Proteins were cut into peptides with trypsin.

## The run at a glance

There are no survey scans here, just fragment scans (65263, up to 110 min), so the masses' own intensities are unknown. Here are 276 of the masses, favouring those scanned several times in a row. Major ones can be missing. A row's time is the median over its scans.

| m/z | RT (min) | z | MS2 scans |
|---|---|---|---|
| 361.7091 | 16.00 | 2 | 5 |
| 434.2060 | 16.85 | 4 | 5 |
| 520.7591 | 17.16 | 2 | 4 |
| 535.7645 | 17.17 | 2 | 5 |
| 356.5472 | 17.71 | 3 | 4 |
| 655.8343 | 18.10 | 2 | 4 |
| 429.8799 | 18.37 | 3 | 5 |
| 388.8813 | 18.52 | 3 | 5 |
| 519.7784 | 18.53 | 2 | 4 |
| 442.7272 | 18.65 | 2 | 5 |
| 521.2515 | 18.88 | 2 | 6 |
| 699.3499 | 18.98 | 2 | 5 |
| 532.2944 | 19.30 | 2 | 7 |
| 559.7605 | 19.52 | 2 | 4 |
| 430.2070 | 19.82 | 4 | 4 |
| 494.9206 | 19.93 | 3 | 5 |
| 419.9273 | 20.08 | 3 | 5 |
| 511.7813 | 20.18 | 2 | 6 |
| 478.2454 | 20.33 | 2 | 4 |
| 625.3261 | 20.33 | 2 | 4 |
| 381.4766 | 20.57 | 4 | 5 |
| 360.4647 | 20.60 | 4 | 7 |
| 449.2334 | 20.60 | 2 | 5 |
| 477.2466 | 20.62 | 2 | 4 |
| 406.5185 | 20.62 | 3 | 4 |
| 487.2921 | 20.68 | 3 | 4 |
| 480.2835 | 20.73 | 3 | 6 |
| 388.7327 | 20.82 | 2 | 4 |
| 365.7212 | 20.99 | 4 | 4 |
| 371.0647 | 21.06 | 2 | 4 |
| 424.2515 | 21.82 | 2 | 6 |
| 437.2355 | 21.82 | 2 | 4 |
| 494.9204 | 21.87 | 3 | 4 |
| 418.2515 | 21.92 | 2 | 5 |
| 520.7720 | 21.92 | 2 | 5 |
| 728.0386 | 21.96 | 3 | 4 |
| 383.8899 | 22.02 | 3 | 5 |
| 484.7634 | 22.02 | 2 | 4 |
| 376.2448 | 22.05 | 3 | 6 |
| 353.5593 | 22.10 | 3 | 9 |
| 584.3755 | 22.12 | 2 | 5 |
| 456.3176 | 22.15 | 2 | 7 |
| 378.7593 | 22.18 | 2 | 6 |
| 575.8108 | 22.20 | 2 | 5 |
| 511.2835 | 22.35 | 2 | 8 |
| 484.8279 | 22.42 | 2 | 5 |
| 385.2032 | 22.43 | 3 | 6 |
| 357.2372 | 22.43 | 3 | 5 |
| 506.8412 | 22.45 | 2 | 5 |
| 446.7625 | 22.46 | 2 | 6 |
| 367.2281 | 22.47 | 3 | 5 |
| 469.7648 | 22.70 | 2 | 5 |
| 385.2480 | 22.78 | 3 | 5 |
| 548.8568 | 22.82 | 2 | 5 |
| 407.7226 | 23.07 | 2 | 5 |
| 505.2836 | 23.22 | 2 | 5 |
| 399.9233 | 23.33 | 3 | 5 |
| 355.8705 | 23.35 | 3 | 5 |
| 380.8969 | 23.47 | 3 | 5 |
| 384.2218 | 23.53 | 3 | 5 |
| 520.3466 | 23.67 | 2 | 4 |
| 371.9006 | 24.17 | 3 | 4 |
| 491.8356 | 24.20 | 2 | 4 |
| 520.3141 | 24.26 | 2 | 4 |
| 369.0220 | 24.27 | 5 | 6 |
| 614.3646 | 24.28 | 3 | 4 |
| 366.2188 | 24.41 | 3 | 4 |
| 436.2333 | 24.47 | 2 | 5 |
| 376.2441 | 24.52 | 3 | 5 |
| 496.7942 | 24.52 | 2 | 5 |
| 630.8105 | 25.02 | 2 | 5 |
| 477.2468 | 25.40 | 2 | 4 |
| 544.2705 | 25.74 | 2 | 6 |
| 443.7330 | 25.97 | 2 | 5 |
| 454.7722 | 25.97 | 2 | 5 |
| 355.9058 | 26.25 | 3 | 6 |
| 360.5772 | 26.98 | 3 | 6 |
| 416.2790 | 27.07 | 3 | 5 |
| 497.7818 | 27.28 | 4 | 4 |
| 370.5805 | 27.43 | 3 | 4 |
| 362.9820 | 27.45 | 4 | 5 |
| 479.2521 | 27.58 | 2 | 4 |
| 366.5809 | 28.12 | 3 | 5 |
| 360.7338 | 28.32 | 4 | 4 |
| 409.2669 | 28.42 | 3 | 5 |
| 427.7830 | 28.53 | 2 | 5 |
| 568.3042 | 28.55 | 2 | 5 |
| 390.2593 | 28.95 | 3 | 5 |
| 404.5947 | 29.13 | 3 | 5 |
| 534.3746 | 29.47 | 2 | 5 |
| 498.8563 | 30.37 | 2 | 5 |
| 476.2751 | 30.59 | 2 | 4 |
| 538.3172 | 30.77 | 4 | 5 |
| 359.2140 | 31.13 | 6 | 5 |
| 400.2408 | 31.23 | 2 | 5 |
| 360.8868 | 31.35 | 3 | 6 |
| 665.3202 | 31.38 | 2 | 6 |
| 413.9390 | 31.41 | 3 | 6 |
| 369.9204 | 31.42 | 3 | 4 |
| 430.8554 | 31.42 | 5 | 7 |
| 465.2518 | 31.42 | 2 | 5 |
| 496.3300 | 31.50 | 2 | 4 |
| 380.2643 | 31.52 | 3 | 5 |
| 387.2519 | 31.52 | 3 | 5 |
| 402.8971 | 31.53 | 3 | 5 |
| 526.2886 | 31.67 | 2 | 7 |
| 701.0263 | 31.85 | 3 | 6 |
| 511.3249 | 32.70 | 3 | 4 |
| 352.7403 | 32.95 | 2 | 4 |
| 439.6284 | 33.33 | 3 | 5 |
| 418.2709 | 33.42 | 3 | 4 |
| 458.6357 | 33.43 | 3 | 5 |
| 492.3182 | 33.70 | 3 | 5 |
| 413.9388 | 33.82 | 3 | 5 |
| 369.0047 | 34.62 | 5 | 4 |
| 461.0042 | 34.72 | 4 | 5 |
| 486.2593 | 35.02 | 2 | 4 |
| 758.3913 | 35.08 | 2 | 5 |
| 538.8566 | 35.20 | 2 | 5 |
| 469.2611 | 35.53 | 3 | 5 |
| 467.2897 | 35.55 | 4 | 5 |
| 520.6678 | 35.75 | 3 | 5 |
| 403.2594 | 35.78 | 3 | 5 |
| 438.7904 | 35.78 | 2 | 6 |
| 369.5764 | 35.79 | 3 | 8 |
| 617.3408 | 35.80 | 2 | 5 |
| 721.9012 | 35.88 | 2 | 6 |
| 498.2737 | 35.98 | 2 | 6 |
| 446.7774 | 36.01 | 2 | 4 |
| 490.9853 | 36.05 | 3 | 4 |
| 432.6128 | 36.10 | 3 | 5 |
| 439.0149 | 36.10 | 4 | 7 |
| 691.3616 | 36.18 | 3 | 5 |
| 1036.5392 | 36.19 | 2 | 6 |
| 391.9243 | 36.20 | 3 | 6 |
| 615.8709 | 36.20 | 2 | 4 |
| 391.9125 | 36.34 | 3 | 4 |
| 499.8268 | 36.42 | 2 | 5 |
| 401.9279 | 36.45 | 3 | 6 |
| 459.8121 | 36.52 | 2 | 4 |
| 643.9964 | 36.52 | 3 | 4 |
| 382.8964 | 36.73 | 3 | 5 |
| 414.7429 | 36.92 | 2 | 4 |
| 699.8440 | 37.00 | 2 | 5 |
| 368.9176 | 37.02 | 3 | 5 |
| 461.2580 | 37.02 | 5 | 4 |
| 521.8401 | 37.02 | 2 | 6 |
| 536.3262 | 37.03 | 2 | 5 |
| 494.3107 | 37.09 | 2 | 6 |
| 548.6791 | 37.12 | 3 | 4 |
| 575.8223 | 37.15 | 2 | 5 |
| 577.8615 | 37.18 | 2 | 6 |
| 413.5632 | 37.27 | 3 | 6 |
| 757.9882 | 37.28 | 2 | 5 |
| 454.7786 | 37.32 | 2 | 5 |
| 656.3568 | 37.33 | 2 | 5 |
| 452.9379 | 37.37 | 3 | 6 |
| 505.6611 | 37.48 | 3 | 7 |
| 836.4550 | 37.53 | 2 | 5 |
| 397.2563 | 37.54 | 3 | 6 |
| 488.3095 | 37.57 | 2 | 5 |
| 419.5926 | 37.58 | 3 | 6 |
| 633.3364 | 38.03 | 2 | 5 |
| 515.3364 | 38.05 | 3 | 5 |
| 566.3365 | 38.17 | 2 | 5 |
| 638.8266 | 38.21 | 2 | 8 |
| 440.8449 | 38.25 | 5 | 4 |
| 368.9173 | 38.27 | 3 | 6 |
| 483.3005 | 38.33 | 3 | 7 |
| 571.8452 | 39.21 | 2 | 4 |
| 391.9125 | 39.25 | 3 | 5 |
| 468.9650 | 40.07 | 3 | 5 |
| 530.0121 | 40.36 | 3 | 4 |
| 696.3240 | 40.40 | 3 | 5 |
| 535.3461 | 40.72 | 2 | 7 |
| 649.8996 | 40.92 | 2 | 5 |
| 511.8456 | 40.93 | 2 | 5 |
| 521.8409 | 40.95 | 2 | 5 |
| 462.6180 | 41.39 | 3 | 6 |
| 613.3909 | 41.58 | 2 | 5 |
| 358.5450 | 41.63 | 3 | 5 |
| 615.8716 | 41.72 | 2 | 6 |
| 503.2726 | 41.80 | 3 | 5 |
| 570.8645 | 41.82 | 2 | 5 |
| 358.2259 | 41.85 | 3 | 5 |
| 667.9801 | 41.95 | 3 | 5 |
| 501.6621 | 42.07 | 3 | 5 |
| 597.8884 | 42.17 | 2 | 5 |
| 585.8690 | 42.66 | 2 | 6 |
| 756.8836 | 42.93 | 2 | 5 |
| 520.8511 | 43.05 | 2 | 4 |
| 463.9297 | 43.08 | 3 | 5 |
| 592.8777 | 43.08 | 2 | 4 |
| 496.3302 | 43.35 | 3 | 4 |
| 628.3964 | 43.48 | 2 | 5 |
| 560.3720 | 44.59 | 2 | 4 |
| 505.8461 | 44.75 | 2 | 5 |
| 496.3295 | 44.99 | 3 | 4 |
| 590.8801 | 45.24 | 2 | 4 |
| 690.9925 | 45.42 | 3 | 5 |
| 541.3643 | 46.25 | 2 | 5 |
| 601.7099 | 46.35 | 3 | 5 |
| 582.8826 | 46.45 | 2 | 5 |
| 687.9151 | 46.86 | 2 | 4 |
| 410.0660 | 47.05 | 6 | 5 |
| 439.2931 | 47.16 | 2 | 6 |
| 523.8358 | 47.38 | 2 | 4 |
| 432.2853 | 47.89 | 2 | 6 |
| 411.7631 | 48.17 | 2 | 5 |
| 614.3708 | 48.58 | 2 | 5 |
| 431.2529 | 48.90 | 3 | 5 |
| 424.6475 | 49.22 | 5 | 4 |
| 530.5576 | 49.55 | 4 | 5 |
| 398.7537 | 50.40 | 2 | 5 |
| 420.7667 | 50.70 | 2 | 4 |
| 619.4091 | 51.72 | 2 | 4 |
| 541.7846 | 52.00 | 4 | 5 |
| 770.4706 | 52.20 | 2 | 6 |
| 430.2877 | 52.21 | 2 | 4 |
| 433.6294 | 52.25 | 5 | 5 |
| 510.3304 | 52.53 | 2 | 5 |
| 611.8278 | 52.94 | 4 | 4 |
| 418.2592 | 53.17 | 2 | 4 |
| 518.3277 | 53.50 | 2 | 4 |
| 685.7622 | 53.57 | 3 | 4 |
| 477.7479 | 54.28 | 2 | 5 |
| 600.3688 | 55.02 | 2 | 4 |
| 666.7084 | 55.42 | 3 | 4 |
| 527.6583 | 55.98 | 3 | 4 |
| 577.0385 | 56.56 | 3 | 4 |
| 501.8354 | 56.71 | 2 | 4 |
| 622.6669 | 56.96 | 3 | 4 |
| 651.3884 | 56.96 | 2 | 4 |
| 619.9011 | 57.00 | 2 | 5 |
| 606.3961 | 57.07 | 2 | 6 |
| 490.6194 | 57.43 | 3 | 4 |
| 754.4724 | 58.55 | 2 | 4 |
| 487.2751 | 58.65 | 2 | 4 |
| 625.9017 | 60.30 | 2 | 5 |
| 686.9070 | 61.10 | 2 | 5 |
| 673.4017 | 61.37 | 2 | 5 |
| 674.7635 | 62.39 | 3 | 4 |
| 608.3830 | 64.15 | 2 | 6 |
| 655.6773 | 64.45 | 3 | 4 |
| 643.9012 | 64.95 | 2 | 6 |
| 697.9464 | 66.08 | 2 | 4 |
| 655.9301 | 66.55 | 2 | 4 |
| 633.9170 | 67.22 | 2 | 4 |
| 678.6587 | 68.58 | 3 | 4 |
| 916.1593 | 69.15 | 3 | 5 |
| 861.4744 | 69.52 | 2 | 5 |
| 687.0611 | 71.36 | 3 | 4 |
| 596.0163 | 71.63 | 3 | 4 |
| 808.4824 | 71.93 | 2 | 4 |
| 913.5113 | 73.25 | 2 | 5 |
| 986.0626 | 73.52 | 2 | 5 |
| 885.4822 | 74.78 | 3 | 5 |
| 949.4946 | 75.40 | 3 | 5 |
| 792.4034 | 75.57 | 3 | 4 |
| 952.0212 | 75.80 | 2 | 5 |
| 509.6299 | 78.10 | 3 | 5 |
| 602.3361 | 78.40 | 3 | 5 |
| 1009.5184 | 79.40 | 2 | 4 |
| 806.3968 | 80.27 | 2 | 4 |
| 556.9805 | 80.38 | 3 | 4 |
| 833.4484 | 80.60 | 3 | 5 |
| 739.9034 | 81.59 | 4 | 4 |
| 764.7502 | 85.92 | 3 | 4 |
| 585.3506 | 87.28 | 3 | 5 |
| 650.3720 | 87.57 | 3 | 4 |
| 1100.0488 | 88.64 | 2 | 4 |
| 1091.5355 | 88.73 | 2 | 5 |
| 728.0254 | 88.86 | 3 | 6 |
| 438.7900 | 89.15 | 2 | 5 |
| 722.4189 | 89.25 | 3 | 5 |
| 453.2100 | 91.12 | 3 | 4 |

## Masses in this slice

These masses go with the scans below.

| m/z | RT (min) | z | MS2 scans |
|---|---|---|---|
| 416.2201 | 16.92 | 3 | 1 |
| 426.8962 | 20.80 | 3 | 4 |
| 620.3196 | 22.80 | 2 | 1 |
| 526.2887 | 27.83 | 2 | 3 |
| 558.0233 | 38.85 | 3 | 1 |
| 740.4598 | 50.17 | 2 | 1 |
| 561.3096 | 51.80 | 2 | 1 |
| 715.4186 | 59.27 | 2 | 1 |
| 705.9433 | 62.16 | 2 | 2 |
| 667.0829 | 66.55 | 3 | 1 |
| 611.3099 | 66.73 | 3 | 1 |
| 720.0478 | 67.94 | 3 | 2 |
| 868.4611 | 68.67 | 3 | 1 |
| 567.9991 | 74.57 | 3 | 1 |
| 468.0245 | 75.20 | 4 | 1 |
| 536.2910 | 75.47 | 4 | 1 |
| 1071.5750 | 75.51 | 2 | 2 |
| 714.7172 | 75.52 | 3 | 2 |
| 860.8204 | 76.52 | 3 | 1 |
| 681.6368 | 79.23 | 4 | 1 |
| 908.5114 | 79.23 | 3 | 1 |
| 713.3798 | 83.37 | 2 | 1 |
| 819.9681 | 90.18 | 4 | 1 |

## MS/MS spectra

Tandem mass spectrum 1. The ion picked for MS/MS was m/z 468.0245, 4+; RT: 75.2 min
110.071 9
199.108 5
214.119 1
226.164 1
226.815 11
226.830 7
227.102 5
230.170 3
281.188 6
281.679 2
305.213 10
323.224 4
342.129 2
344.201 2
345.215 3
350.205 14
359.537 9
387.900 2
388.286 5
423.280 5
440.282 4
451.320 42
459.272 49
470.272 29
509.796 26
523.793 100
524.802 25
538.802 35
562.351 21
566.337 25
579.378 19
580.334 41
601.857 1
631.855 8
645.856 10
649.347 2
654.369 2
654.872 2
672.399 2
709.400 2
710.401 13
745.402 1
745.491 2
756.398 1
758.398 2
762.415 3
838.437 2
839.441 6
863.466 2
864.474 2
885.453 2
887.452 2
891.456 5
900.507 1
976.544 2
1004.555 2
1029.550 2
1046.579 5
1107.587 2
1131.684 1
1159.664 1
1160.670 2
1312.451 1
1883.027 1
Possible peptides: {"(+304.21)-LDRIDELMQK(+304.21)": "99%"}
Fragment matches: b6++ 523.793, b5++ 459.272, y1+ 451.320, b7++ 580.334, y2-NH3+ 562.351, y2+ 579.378, tag ion 305.213, b8++ 645.856, b6+ 1046.579, b3++ 345.215, b3-NH3+ 672.399, y2-NH3++ 281.679, b6-NH3+ 1029.550, b7+ iso1 1160.670, b5-NH3+ 900.507, b7+ 1159.664, y1++ 226.164

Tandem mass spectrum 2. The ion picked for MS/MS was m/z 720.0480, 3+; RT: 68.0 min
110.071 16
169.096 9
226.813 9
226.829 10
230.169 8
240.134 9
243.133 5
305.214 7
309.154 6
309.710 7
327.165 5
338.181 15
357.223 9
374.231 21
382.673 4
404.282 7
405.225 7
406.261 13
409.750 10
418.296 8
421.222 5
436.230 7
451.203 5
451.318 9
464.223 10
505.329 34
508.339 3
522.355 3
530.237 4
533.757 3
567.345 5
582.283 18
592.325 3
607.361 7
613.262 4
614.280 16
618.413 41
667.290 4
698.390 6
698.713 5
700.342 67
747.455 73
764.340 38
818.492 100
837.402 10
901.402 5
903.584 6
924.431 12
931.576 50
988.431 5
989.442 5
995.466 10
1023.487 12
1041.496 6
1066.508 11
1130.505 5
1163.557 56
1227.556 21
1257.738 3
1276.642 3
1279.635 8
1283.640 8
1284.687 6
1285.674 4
Possible peptides: {"(+304.21)-TVLEALPAASHPMDVM(+15.99)R": "70%", "(+304.21)-TVLEALPAASHPM(+15.99)DVMR": "30%"}
Fragment matches under the best match: b5+ 818.492, b4+ 747.455, y6-CH4SO+ 700.342, y11-CH4SO+ 1163.557, b6+ 931.576, b3+ 618.413, y6+ 764.340, b2+ 505.329, y11+ 1227.556, y11-CH4SO++ 582.283, imm. H 110.071, y11++ 614.280, b1+ 406.261, y8-CH4SO+ 924.431, y10-CH4SO+ 1066.508, internal PAASH 464.223, y7-CH4SO+ 837.402, y9-CH4SO+ 995.466, internal PAA 240.134, internal PA 169.096, y3-CH4SO+ 357.223, tag ion 305.214, a6+ 903.584, y7+ 901.402, internal PAAS 327.165, y7++ 451.203, internal LE 243.133, y3+ 421.222, prec-CH4SO+++ 698.713, y8+ iso1 989.442, y8+ 988.431, y10+ 1130.505, y9++ 530.237, y6++ 382.673, y5+ 667.290, y12-CH4SO+ 1276.642, b10+ 1257.738

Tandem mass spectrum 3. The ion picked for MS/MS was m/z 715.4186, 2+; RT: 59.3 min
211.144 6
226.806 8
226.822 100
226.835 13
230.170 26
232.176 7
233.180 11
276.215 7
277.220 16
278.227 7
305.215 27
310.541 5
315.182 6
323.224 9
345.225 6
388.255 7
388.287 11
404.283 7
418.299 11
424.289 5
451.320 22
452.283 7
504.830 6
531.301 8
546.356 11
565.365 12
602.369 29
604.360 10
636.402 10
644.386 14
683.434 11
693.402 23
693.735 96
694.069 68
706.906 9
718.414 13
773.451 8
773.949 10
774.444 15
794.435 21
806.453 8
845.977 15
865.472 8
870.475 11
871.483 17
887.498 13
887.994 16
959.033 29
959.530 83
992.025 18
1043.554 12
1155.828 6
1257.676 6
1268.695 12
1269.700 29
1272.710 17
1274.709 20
Possible peptides: {"(+304.21)-FLNDANK(+304.21)": "90%"}
Fragment matches: tag ion 305.215, y1+ 451.320, b4+ 794.435, b2+ 565.365, y3+ 636.402, prec-NH3++ 706.906, b5+ 865.472, b1+ 452.283, a1+ 424.289

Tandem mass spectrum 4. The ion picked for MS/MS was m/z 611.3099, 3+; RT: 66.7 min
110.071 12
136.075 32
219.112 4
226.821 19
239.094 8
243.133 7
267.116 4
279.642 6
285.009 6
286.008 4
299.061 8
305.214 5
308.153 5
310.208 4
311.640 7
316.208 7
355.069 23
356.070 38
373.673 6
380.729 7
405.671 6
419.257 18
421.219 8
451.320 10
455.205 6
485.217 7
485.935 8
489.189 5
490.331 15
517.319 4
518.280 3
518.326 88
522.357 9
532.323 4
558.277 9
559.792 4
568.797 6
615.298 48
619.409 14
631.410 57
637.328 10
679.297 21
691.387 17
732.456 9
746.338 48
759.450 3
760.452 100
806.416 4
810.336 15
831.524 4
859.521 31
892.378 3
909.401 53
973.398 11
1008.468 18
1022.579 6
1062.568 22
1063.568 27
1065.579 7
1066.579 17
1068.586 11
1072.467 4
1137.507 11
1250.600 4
Possible peptides: {"(+304.21)-GGVLEVYMGHYM(+15.99)R": "99%"}
Fragment matches: b5+ 760.452, b3+ 518.326, b4+ 631.410, y7-CH4SO+ 909.401, y5-CH4SO+ 615.298, y6-CH4SO+ 746.338, imm. Y 136.075, b6+ 859.521, y5+ 679.297, b2+ 419.257, y8-CH4SO+ 1008.468, a3+ 490.331, y6+ 810.336, imm. H 110.071, y7+ 973.398, y9-CH4SO+ 1137.507, y4-CH4SO+ 558.277, a5+ 732.456, y3-CH4SO+ 421.219, y3+ 485.217, internal LE 243.133, y4++ 311.640, y6++ 405.671, y6-CH4SO++ 373.673, b7+ 1022.579, y4-CH4SO++ 279.642, internal YMGH 489.189, tag ion 305.214, a6+ 831.524, y8+ 1072.467, y10-CH4SO+ 1250.600

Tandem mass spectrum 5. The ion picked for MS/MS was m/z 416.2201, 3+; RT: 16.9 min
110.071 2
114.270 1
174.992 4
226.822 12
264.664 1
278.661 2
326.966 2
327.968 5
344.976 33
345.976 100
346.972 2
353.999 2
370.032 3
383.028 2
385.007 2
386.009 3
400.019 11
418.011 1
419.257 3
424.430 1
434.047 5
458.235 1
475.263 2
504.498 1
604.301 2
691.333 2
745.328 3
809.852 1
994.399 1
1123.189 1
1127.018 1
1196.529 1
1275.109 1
Possible peptides: {"(+304.21)-NHSENVSR": "90%"}
Fragment matches: b1+ 419.257, y6+ 691.333, imm. H 110.071, b2++ 278.661, y4+ 475.263, y5+ 604.301, y4-NH3+ 458.235

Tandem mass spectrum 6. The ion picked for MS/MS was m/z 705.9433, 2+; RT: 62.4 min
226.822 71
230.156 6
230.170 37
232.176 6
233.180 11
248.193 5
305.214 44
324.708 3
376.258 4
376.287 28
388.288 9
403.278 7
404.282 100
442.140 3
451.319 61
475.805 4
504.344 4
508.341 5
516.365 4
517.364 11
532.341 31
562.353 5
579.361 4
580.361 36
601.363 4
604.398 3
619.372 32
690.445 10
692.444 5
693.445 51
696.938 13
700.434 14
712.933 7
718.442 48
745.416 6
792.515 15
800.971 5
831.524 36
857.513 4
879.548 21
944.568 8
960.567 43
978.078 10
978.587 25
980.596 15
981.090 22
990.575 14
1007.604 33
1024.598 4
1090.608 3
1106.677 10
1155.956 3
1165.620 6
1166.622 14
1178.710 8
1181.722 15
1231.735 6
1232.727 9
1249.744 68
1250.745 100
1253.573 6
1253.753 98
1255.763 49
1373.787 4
Possible peptides: {"(+304.21)-VQSVLEK(+304.21)": "99%"}
Fragment matches: b1+ 404.282, y1+ 451.319, y3+ 693.445, b4+ 718.442, tag ion 305.214, b6+ 960.567, b5+ 831.524, y2+ 580.361, y6+ 1007.604, b3+ 619.372, b2+ 532.341, a1+ 376.287, y5+ 879.548, y4+ 792.515, b4-H2O+ 700.434, y6-NH3+ 990.575, prec-H2O++ 696.938, a4+ 690.445, y2-H2O+ 562.353, b3-H2O+ 601.363, a2+ 504.344

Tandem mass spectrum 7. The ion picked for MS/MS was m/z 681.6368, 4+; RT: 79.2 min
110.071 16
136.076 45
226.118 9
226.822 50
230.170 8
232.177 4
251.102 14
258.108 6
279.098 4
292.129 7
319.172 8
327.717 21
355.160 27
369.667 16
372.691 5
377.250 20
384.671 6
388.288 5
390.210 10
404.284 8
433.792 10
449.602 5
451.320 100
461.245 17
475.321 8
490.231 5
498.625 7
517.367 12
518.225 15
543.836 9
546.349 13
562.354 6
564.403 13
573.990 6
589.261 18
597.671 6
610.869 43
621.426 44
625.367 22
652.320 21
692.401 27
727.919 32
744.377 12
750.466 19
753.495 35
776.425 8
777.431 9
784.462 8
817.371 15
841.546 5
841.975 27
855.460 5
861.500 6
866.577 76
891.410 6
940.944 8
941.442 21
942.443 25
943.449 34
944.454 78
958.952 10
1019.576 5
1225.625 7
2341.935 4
Possible peptides: {"(+304.21)-VLHVIPQEYAIDYQEGIK(+304.21)": "99%"}
Fragment matches: y1+ 451.320, b5+ 866.577, imm. Y 136.076, y3+ 621.426, b8++ 610.869, b4+ 753.495, b10++ 727.919, b9++ 692.401, b12++ 841.975, internal PQE 355.160, b3++ 327.717, b4++ 377.250, y4+ 750.466, internal PQEYA 589.261, imm. H 110.071, internal PQEY 518.225, internal DY-CO 251.102, y2+ 564.403, b7++ 546.349, b2+ 517.367, b5++ 433.792, internal PQ 226.118, b11++ 784.462, b1+ 404.284, internal YQ 292.129, y5-NH3+ 861.500, internal QE 258.108, internal DY 279.098

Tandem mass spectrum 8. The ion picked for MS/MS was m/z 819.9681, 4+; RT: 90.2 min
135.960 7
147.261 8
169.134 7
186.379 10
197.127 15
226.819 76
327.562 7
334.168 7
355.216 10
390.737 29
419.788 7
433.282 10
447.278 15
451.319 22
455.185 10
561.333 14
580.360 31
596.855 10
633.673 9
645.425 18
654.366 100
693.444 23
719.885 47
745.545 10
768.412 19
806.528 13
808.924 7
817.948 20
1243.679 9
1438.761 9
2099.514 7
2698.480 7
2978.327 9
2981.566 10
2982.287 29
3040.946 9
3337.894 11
Possible peptides: {"(+304.21)-HGPLALIDADMPVIVVAPNNELLEK(+304.21)": "99%"}
Fragment matches: b10++ 654.366, b11++ 719.885, y2+ 580.360, b5++ 390.737, y3+ 693.444, y1+ 451.319, b13++ 817.948, b12++ 768.412, b6++ 447.278, internal PV 197.127, b8++ 561.333, y4+ 806.528, b4++ 355.216, internal PNNE 455.185, b9++ 596.855, b11+ 1438.761, y8-NH3+ 1243.679, internal PV-CO 169.134

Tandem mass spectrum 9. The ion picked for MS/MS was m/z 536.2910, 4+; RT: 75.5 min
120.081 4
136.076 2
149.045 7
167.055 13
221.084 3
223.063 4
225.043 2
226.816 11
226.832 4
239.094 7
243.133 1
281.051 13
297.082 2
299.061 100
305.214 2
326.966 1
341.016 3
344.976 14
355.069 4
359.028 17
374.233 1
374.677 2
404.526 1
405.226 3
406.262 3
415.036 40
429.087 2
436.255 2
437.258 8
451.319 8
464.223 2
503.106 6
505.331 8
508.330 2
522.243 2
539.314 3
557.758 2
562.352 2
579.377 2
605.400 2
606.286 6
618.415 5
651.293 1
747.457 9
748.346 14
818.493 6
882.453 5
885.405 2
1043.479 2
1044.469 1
Possible peptides: {"(+304.21)-TVLEALPAASHPMDVMR": "99%"}
Fragment matches: y6+ 748.346, b4+ 747.457, b2+ 505.331, b5+ 818.493, y11++ 606.286, b3+ 618.415, y3+ 405.226, b1+ 406.262, y10++ 557.758, y7+ 885.405, y9++ 522.243, tag ion 305.214, y9+ 1043.479, y6++ 374.677, y11+++ 404.526, y5+ 651.293

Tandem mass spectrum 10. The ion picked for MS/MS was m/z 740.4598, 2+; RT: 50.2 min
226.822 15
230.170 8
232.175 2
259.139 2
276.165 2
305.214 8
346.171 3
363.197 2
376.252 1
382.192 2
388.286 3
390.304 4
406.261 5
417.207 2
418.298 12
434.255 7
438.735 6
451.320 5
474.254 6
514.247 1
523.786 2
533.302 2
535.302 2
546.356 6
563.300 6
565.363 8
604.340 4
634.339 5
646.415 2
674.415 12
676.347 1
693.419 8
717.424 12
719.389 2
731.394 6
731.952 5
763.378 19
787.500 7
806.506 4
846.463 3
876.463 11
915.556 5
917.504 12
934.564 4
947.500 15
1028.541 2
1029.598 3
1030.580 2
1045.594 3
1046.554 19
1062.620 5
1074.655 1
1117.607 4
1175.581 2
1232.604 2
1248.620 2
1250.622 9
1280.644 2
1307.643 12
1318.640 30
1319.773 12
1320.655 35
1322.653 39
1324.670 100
Possible peptides: {"(+304.21)-IQQIQNK(+304.21)": "99%"}
Fragment matches: b3+ 674.415, b1+ 418.298, tag ion 305.214, y2+ 565.363, y3+ 693.419, b4+ 787.500, b2+ 546.356, prec-NH3++ 731.952, y1+ 451.320, b5+ 915.556, y6+ 1062.620, y4+ 806.506, a1+ 390.304, y5+ 934.564, b6+ 1029.598, y6-NH3+ 1045.594, a3+ 646.415
Likely interfering peptide: (+304.21)-EEAELAVASTR (2+, m/z 740.40): y2+ 276.165, y3+ 363.197, y5+ 533.302, b2+ 563.300, y6+ 604.340, b3+ 634.339, y7+ 717.424, b4+ 763.378, y8+ 846.463, b5+ 876.463, y9+ 917.504, b6+ 947.500, y10+ 1046.554, b8+ 1117.607

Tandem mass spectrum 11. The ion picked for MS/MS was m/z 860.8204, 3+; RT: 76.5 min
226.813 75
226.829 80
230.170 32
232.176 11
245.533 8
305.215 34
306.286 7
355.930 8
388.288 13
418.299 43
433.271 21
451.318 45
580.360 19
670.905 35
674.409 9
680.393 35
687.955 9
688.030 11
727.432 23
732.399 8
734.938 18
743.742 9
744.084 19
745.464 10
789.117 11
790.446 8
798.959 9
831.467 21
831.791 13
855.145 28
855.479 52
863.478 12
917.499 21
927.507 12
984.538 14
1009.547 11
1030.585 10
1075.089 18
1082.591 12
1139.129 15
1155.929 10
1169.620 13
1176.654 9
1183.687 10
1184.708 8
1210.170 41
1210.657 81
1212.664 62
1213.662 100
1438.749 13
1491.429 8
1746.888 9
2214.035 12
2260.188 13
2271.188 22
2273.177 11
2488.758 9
Possible peptides: {"(+304.21)-LFDLK(+304.21)DQQEQFEK(+304.21)": "99%"}
Fragment matches: y4+ 855.479, y1+ 451.318, b1+ 418.299, b3+ 680.393, b6++ 670.905, tag ion 305.215, prec-NH3+++ 855.145, y3+ 727.432, y2+ 580.360, b7++ 734.938, y5+ 984.538, b9++ 863.478, b10++ 927.507, b8++ 798.959, b8-NH3++ 790.446

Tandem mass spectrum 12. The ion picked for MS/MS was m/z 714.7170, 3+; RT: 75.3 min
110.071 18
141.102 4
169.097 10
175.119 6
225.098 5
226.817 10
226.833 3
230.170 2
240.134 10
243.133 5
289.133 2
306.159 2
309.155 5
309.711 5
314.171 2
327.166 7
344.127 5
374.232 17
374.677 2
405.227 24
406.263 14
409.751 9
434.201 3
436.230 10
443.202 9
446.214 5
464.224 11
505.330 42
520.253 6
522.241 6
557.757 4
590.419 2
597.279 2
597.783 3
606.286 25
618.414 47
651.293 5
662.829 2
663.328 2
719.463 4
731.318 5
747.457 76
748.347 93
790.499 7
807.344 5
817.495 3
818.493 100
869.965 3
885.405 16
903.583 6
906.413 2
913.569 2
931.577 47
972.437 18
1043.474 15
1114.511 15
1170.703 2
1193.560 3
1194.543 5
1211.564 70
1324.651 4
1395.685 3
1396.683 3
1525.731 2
Same neutral mass as scan 9, in a different charge state and at about the same time. The peaks in common include that scan's y5+, y6+, y6++, y7+, y9+, y9++, y10++ and y11++.
Possible peptides: {"(+304.21)-TVLEALPAASHPMDVMR": "99%"}
Fragment matches: b5+ 818.493, y6+ 748.347, b4+ 747.457, y11+ 1211.564, b6+ 931.577, b3+ 618.414, b2+ 505.330, y11++ 606.286, y3+ 405.227, y8+ 972.437, imm. H 110.071, y7+ 885.405, y10+ 1114.511, y9+ 1043.474, b1+ 406.263, internal PAASH 464.224, internal PA 169.097, internal PAA 240.134, y7++ 443.202, a5+ 790.499, internal PAAS 327.166, y1+ 175.119, y9++ 522.241, y4+ 520.253, a6+ 903.583, y11-NH3+ 1194.543, internal PMD 344.127, y6-NH3+ 731.318, internal LE 243.133, internal SH 225.098, y5+ 651.293, y12+ 1324.651, a4+ 719.463, internal PA-CO 141.102, y10++ 557.757, y7-H2O++ 434.201, y11-H2O+ 1193.560, y11-H2O++ iso1 597.783, y13+ iso1 1396.683, y13+ 1395.685, a3+ 590.419, b9+ 1170.703, y6++ 374.677, y2-NH3+ 289.133, y2+ 306.159, internal LEA 314.171, y11-H2O++ 597.279, b6-H2O+ 913.569, y12++ iso1 663.328, y12++ 662.829

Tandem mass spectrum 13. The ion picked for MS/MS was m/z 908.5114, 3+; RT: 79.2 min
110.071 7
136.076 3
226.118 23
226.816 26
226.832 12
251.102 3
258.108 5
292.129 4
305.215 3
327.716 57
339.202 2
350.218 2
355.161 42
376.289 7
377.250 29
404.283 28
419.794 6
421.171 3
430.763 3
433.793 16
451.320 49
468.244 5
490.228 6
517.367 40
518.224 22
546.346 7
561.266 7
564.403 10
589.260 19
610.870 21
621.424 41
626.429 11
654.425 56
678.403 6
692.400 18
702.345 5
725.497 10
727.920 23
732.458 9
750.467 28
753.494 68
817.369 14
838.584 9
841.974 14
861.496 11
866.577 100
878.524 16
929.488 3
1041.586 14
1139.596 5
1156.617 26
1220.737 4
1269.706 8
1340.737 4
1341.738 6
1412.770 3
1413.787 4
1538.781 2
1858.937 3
The same neutral mass as scan 7, at another charge and at about the same time. Recurring here: that scan's b8++, b9++, b10++, b12++, y1+, y2+, y3+ and y4+.
Possible peptides: {"(+304.21)-VLHVIPQEYAIDYQEGIK(+304.21)": "99%"}
Fragment matches: b5+ 866.577, b4+ 753.494, b3++ 327.716, b3+ 654.425, y1+ 451.320, internal PQE 355.161, y3+ 621.424, b2+ 517.367, b4++ 377.250, y4+ 750.467, b1+ 404.283, y7+ 1156.617, internal PQ 226.118, b10++ 727.920, internal PQEY 518.224, b8++ 610.870, internal PQEYA 589.260, b9++ 692.400, b5++ 433.793, y5+ 878.524, b12++ 841.974, y6+ 1041.586, a3+ 626.429, y5-NH3+ 861.496, y2+ 564.403, a4+ 725.497, y4-H2O+ 732.458, a5+ 838.584, y8+ 1269.706, a1+ 376.289, b7++ 546.346, imm. H 110.071, y9+ iso1 1341.738, internal PQEYAI 702.345, internal QE 258.108, internal IPQE 468.244, y7-NH3+ 1139.596, y9+ 1340.737, internal YQ 292.129, b8+ 1220.737, tag ion 305.215, y5-H2O++ 430.763, imm. Y 136.076, internal QEY 421.171, y13++ 929.488, internal LHV 350.218, internal IPQ 339.202

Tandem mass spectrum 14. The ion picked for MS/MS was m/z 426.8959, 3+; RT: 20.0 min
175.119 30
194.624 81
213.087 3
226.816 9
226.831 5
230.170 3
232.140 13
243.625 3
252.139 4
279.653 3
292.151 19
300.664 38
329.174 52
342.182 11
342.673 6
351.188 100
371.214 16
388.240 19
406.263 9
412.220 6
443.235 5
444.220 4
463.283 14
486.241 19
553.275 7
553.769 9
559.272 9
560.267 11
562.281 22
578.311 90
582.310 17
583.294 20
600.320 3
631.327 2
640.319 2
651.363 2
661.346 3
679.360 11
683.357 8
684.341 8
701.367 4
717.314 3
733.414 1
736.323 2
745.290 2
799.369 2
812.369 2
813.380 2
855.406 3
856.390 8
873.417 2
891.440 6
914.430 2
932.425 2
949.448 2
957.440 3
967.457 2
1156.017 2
Possible peptides: {"(+304.21)-TGN(+0.98)TPDGRR": "99%"}
Fragment matches: y6++ 351.188, b3+ 578.311, y3++ 194.624, y5++ 300.664, y1+ 175.119, y5-NH3+ 583.294, y5-NH3++ 292.151, y3+ 388.240, y4-NH3+ 486.241, y5-H2O+ 582.310, y3-NH3+ 371.214, b2+ 463.283, b4+ 679.360, y6-H2O++ 342.182, b1+ 406.263, y6-NH3+ 684.341, y8-NH3+ 856.390, y6-H2O+ 683.357, y6-NH3++ 342.673, b6+ 891.440, y6+ 701.367, y4++ 252.139, y8-H2O+ 855.406, b4-H2O+ 661.346, y4-NH3++ 243.625, y5+ 600.320, internal PD 213.087, y7-NH3+ 799.369, a4+ 651.363, y8+ 873.417

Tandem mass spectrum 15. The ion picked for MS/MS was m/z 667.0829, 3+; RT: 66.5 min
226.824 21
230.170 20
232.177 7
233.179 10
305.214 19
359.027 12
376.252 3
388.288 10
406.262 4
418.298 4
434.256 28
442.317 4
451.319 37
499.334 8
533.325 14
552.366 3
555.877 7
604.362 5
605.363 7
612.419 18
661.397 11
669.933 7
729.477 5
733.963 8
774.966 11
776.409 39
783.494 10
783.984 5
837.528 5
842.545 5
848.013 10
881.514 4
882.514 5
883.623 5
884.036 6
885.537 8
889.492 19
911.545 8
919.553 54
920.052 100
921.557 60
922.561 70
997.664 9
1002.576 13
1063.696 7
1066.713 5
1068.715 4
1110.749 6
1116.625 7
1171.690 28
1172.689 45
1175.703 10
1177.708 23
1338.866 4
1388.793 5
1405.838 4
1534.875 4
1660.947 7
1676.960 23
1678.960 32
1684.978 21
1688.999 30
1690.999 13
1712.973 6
Possible peptides: {"(+304.21)-EVQDLLNK(+304.21)K(+304.21)": "99%"}
Fragment matches: b4+ 776.409, y1+ 451.319, b1+ 434.256, tag ion 305.214, b5+ 889.492, y5++ 612.419, b2+ 533.325, b6+ 1002.576, b8++ 774.966, y8++ 783.494, y3+ 997.664, y7++ 733.963, y3++ 499.334, y6++ 669.933, b7+ 1116.625, y4++ 555.877, y4+ 1110.749, y2+ 883.623, y6+ 1338.866, a1+ 406.262, y2++ 442.317

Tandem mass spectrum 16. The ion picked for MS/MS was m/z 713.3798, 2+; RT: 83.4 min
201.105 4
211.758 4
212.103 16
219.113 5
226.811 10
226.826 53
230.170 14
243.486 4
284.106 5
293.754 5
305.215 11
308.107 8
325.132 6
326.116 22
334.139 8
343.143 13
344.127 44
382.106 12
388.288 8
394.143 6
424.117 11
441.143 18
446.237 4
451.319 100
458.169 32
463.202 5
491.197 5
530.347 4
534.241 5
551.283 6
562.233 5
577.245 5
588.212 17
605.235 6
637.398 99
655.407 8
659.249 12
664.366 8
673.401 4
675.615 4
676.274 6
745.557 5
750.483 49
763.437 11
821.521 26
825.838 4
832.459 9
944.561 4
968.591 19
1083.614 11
Possible peptides: {"NPMDFALWK(+304.21)": "99%"}
Fragment matches: y1+ 451.319, y2+ 637.398, y3+ 750.483, internal PMD 344.127, b4+ 458.169, y4+ 821.521, b3-NH3+ 326.116, y5+ 968.591, b4-NH3+ 441.143, b5-NH3+ 588.212, b2+ 212.103, b3+ 343.143, b6-NH3+ 659.249, y6+ 1083.614, tag ion 305.215, internal DFA 334.139, b3-H2O+ 325.132, b6+ 676.274, internal MDF 394.143, b5+ 605.235, internal PMDFA 562.233, internal FA 219.113, a5+ 577.245, internal PMDF 491.197

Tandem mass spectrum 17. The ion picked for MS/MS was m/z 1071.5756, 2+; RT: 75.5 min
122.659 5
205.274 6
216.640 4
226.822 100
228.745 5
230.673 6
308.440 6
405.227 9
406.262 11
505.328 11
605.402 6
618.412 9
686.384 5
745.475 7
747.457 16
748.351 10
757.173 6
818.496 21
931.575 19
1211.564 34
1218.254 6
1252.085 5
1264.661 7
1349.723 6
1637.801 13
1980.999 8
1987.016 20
The same neutral mass as scan 9, in a different charge state and at about the same time. Recurring here: that scan's b1+, b2+, b3+, b4+, b5+, y3+ and y6+.
Possible peptides: {"(+304.21)-TVLEALPAASHPMDVMR": "99%"}
Fragment matches: y11+ 1211.564, b5+ 818.496, b6+ 931.575, b4+ 747.457, y15+ 1637.801, b1+ 406.262, b2+ 505.328, y6+ 748.351, y3+ 405.227, b3+ 618.412

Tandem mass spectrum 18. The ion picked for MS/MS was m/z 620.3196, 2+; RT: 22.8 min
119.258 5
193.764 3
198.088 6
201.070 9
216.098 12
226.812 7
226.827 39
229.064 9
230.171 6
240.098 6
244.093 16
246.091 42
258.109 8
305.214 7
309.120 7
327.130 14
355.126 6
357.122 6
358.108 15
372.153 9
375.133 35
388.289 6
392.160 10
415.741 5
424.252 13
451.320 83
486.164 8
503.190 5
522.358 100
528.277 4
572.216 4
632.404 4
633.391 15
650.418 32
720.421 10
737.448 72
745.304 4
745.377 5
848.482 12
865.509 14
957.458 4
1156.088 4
Possible peptides: {"(+42.01)-M(+15.99)NAQSQAK(+304.21)": "99%"}
Fragment matches: y2+ 522.358, y1+ 451.320, y4+ 737.448, b3+ 375.133, y3+ 650.418, y3-NH3+ 633.391, b3-NH3+ 358.108, y5+ 865.509, y5-H2O++ 424.252, internal QS 216.098, y5-NH3+ 848.482, y4-NH3+ 720.421, b4-NH3+ 486.164, tag ion 305.214, b2-CH4SO+ 240.098, b3-H2O+ 357.122, internal QS-H2O 198.088, b4+ 503.190, b5-H2O+ 572.216, y3-H2O+ 632.404

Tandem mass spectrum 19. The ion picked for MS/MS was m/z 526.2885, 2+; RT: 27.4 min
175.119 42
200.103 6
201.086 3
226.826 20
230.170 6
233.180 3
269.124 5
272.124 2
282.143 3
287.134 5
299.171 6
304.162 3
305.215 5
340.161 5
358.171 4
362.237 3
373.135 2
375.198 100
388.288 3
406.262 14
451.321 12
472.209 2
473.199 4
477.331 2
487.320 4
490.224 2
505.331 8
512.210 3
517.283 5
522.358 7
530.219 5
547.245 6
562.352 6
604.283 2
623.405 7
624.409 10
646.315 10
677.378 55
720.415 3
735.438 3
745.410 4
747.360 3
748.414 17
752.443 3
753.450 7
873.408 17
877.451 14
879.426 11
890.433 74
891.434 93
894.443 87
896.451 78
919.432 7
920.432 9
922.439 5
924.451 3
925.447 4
Possible peptides: {"(+304.21)-TVGDAER": "99%"}
Fragment matches: y3+ 375.198, b4+ 677.378, y1+ 175.119, b5+ 748.414, b6+ 877.451, b1+ 406.262, y6+ 646.315, b2+ 505.331, y5+ 547.245, b3+ 562.352, y5-NH3+ 530.219, y2-NH3+ 287.134, tag ion 305.215, prec-H2O++ 517.283, y4-NH3+ 473.199, y3-NH3+ 358.171, b2-H2O+ 487.320, a5+ 720.415, y2+ 304.162, y4-H2O+ 472.209, internal VGD 272.124, internal GDAE 373.135, a2+ 477.331, y4+ 490.224

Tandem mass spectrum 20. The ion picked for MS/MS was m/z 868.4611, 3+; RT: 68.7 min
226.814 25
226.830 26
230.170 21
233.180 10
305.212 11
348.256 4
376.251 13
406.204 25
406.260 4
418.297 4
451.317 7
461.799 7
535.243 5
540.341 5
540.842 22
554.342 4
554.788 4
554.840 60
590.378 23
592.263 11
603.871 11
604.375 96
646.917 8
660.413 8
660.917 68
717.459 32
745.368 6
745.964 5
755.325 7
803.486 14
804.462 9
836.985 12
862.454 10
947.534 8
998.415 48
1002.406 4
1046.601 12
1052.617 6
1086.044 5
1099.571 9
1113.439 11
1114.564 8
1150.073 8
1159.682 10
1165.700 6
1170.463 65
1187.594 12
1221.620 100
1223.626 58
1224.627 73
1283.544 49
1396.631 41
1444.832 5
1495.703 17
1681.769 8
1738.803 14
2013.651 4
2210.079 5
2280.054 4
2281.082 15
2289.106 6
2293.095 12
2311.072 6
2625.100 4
Possible peptides: {"(+304.21)-AGK(+304.21)GWVIIGDENYGEGSSR": "99%"}
Fragment matches: b6++ 604.375, b7++ 660.917, y11+ 1170.463, b5++ 554.840, y12+ 1283.544, y9+ 998.415, y13+ 1396.631, b8++ 717.459, y4+ 406.204, y14+ 1495.703, b10++ 803.486, y16+ 1738.803, b1+ 376.251, y6+ 592.263, tag ion 305.212, y10+ 1113.439, prec-H2O+++ 862.454, b15++ 1099.571, y18++ 1114.564, y15+ 1681.769, y7+ 755.325, b4++ 461.799, b9++ 745.964, y17++ 1086.044, y18-H2O+ 2210.079, y5+ 535.243, a1+ 348.256

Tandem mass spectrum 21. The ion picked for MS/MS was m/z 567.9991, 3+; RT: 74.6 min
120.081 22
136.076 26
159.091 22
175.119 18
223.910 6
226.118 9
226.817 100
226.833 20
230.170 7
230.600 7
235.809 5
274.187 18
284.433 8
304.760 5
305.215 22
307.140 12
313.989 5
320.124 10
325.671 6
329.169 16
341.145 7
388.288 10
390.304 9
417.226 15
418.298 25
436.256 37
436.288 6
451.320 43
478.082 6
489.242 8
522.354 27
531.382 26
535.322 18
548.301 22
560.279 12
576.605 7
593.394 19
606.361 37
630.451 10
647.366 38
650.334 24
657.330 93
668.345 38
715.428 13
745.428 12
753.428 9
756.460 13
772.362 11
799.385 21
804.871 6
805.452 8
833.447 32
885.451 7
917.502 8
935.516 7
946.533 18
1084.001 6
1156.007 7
Possible peptides: {"(+304.21)-QDVWLYAAK(+304.21)": "99%"}
Fragment matches: y1+ 451.320, b3+ 647.366, b4+ 833.447, y2+ 522.354, imm. Y 136.076, b2+ 548.301, tag ion 305.215, imm. W 159.091, y3+ 593.394, b5+ 946.533, y4+ 756.460, a4+ 805.452

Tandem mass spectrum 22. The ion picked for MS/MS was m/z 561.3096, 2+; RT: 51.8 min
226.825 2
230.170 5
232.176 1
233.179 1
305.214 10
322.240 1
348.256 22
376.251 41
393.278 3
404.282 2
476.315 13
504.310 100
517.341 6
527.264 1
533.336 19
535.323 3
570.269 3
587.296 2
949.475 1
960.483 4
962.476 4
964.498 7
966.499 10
Possible peptides: {"(+304.21)-VMPPMSR": "90%"}
Fragment matches: tag ion 305.214, b2+ 535.323, y5-NH3+ 570.269, y5+ 587.296, b1+ 404.282

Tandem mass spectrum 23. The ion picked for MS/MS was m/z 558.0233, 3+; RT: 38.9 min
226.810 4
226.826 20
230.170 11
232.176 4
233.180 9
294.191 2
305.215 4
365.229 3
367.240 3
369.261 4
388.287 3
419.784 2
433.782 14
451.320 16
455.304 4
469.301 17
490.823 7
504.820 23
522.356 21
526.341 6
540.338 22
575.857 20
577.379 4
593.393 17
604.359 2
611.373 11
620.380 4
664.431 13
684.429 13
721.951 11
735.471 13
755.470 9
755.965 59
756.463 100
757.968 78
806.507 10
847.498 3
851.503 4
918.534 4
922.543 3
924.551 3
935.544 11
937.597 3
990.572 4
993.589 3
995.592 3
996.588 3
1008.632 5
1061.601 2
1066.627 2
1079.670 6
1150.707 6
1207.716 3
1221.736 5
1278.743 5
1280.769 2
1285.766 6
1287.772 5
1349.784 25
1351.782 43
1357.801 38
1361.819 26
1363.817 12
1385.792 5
Possible peptides: {"(+304.21)-K(+304.21)EAAAAAK(+304.21)": "99%"}
Fragment matches: b4++ 504.820, b5++ 540.338, y2+ 522.356, b6++ 575.857, b3++ 469.301, y3+ 593.393, y1+ 451.320, b2++ 433.782, y4+ 664.431, y5+ 735.471, b7++ 611.373, y7+ 935.544, y6+ 806.507, b6+ 1150.707, b5+ 1079.670, b7+ 1221.736, b4+ 1008.632, tag ion 305.215, b1++ 369.261, b3+ 937.597

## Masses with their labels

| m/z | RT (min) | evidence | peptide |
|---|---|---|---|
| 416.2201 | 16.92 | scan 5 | (+304.21)-NHSENVSR |
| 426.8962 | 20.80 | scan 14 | (+304.21)-TGN(+0.98)TPDGRR |
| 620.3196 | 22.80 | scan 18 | (+42.01)-M(+15.99)NAQSQAK(+304.21) |
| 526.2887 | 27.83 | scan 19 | (+304.21)-TVGDAER |
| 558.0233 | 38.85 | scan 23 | (+304.21)-K(+304.21)EAAAAAK(+304.21) |
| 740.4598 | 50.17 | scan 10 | (+304.21)-IQQIQNK(+304.21) |
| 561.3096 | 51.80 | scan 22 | (+304.21)-VMPPMSR |
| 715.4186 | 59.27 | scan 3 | (+304.21)-FLNDANK(+304.21) |
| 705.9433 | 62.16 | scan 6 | (+304.21)-VQSVLEK(+304.21) |
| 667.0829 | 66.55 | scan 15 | (+304.21)-EVQDLLNK(+304.21)K(+304.21) |
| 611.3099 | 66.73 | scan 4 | (+304.21)-GGVLEVYMGHYM(+15.99)R |
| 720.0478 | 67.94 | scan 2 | (+304.21)-TVLEALPAASHPMDVM(+15.99)R (site uncertain) |
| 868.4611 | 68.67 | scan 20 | (+304.21)-AGK(+304.21)GWVIIGDENYGEGSSR |
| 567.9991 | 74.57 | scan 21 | (+304.21)-QDVWLYAAK(+304.21) |
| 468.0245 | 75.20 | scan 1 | (+304.21)-LDRIDELMQK(+304.21) |
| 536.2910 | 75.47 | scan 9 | (+304.21)-TVLEALPAASHPMDVMR |
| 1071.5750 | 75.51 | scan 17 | (+304.21)-TVLEALPAASHPMDVMR |
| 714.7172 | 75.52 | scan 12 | (+304.21)-TVLEALPAASHPMDVMR |
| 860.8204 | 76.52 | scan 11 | (+304.21)-LFDLK(+304.21)DQQEQFEK(+304.21) |
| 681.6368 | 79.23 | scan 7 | (+304.21)-VLHVIPQEYAIDYQEGIK(+304.21) |
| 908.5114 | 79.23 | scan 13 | (+304.21)-VLHVIPQEYAIDYQEGIK(+304.21) |
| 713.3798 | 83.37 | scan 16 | NPMDFALWK(+304.21) |
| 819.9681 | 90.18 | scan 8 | (+304.21)-HGPLALIDADMPVIVVAPNNELLEK(+304.21) |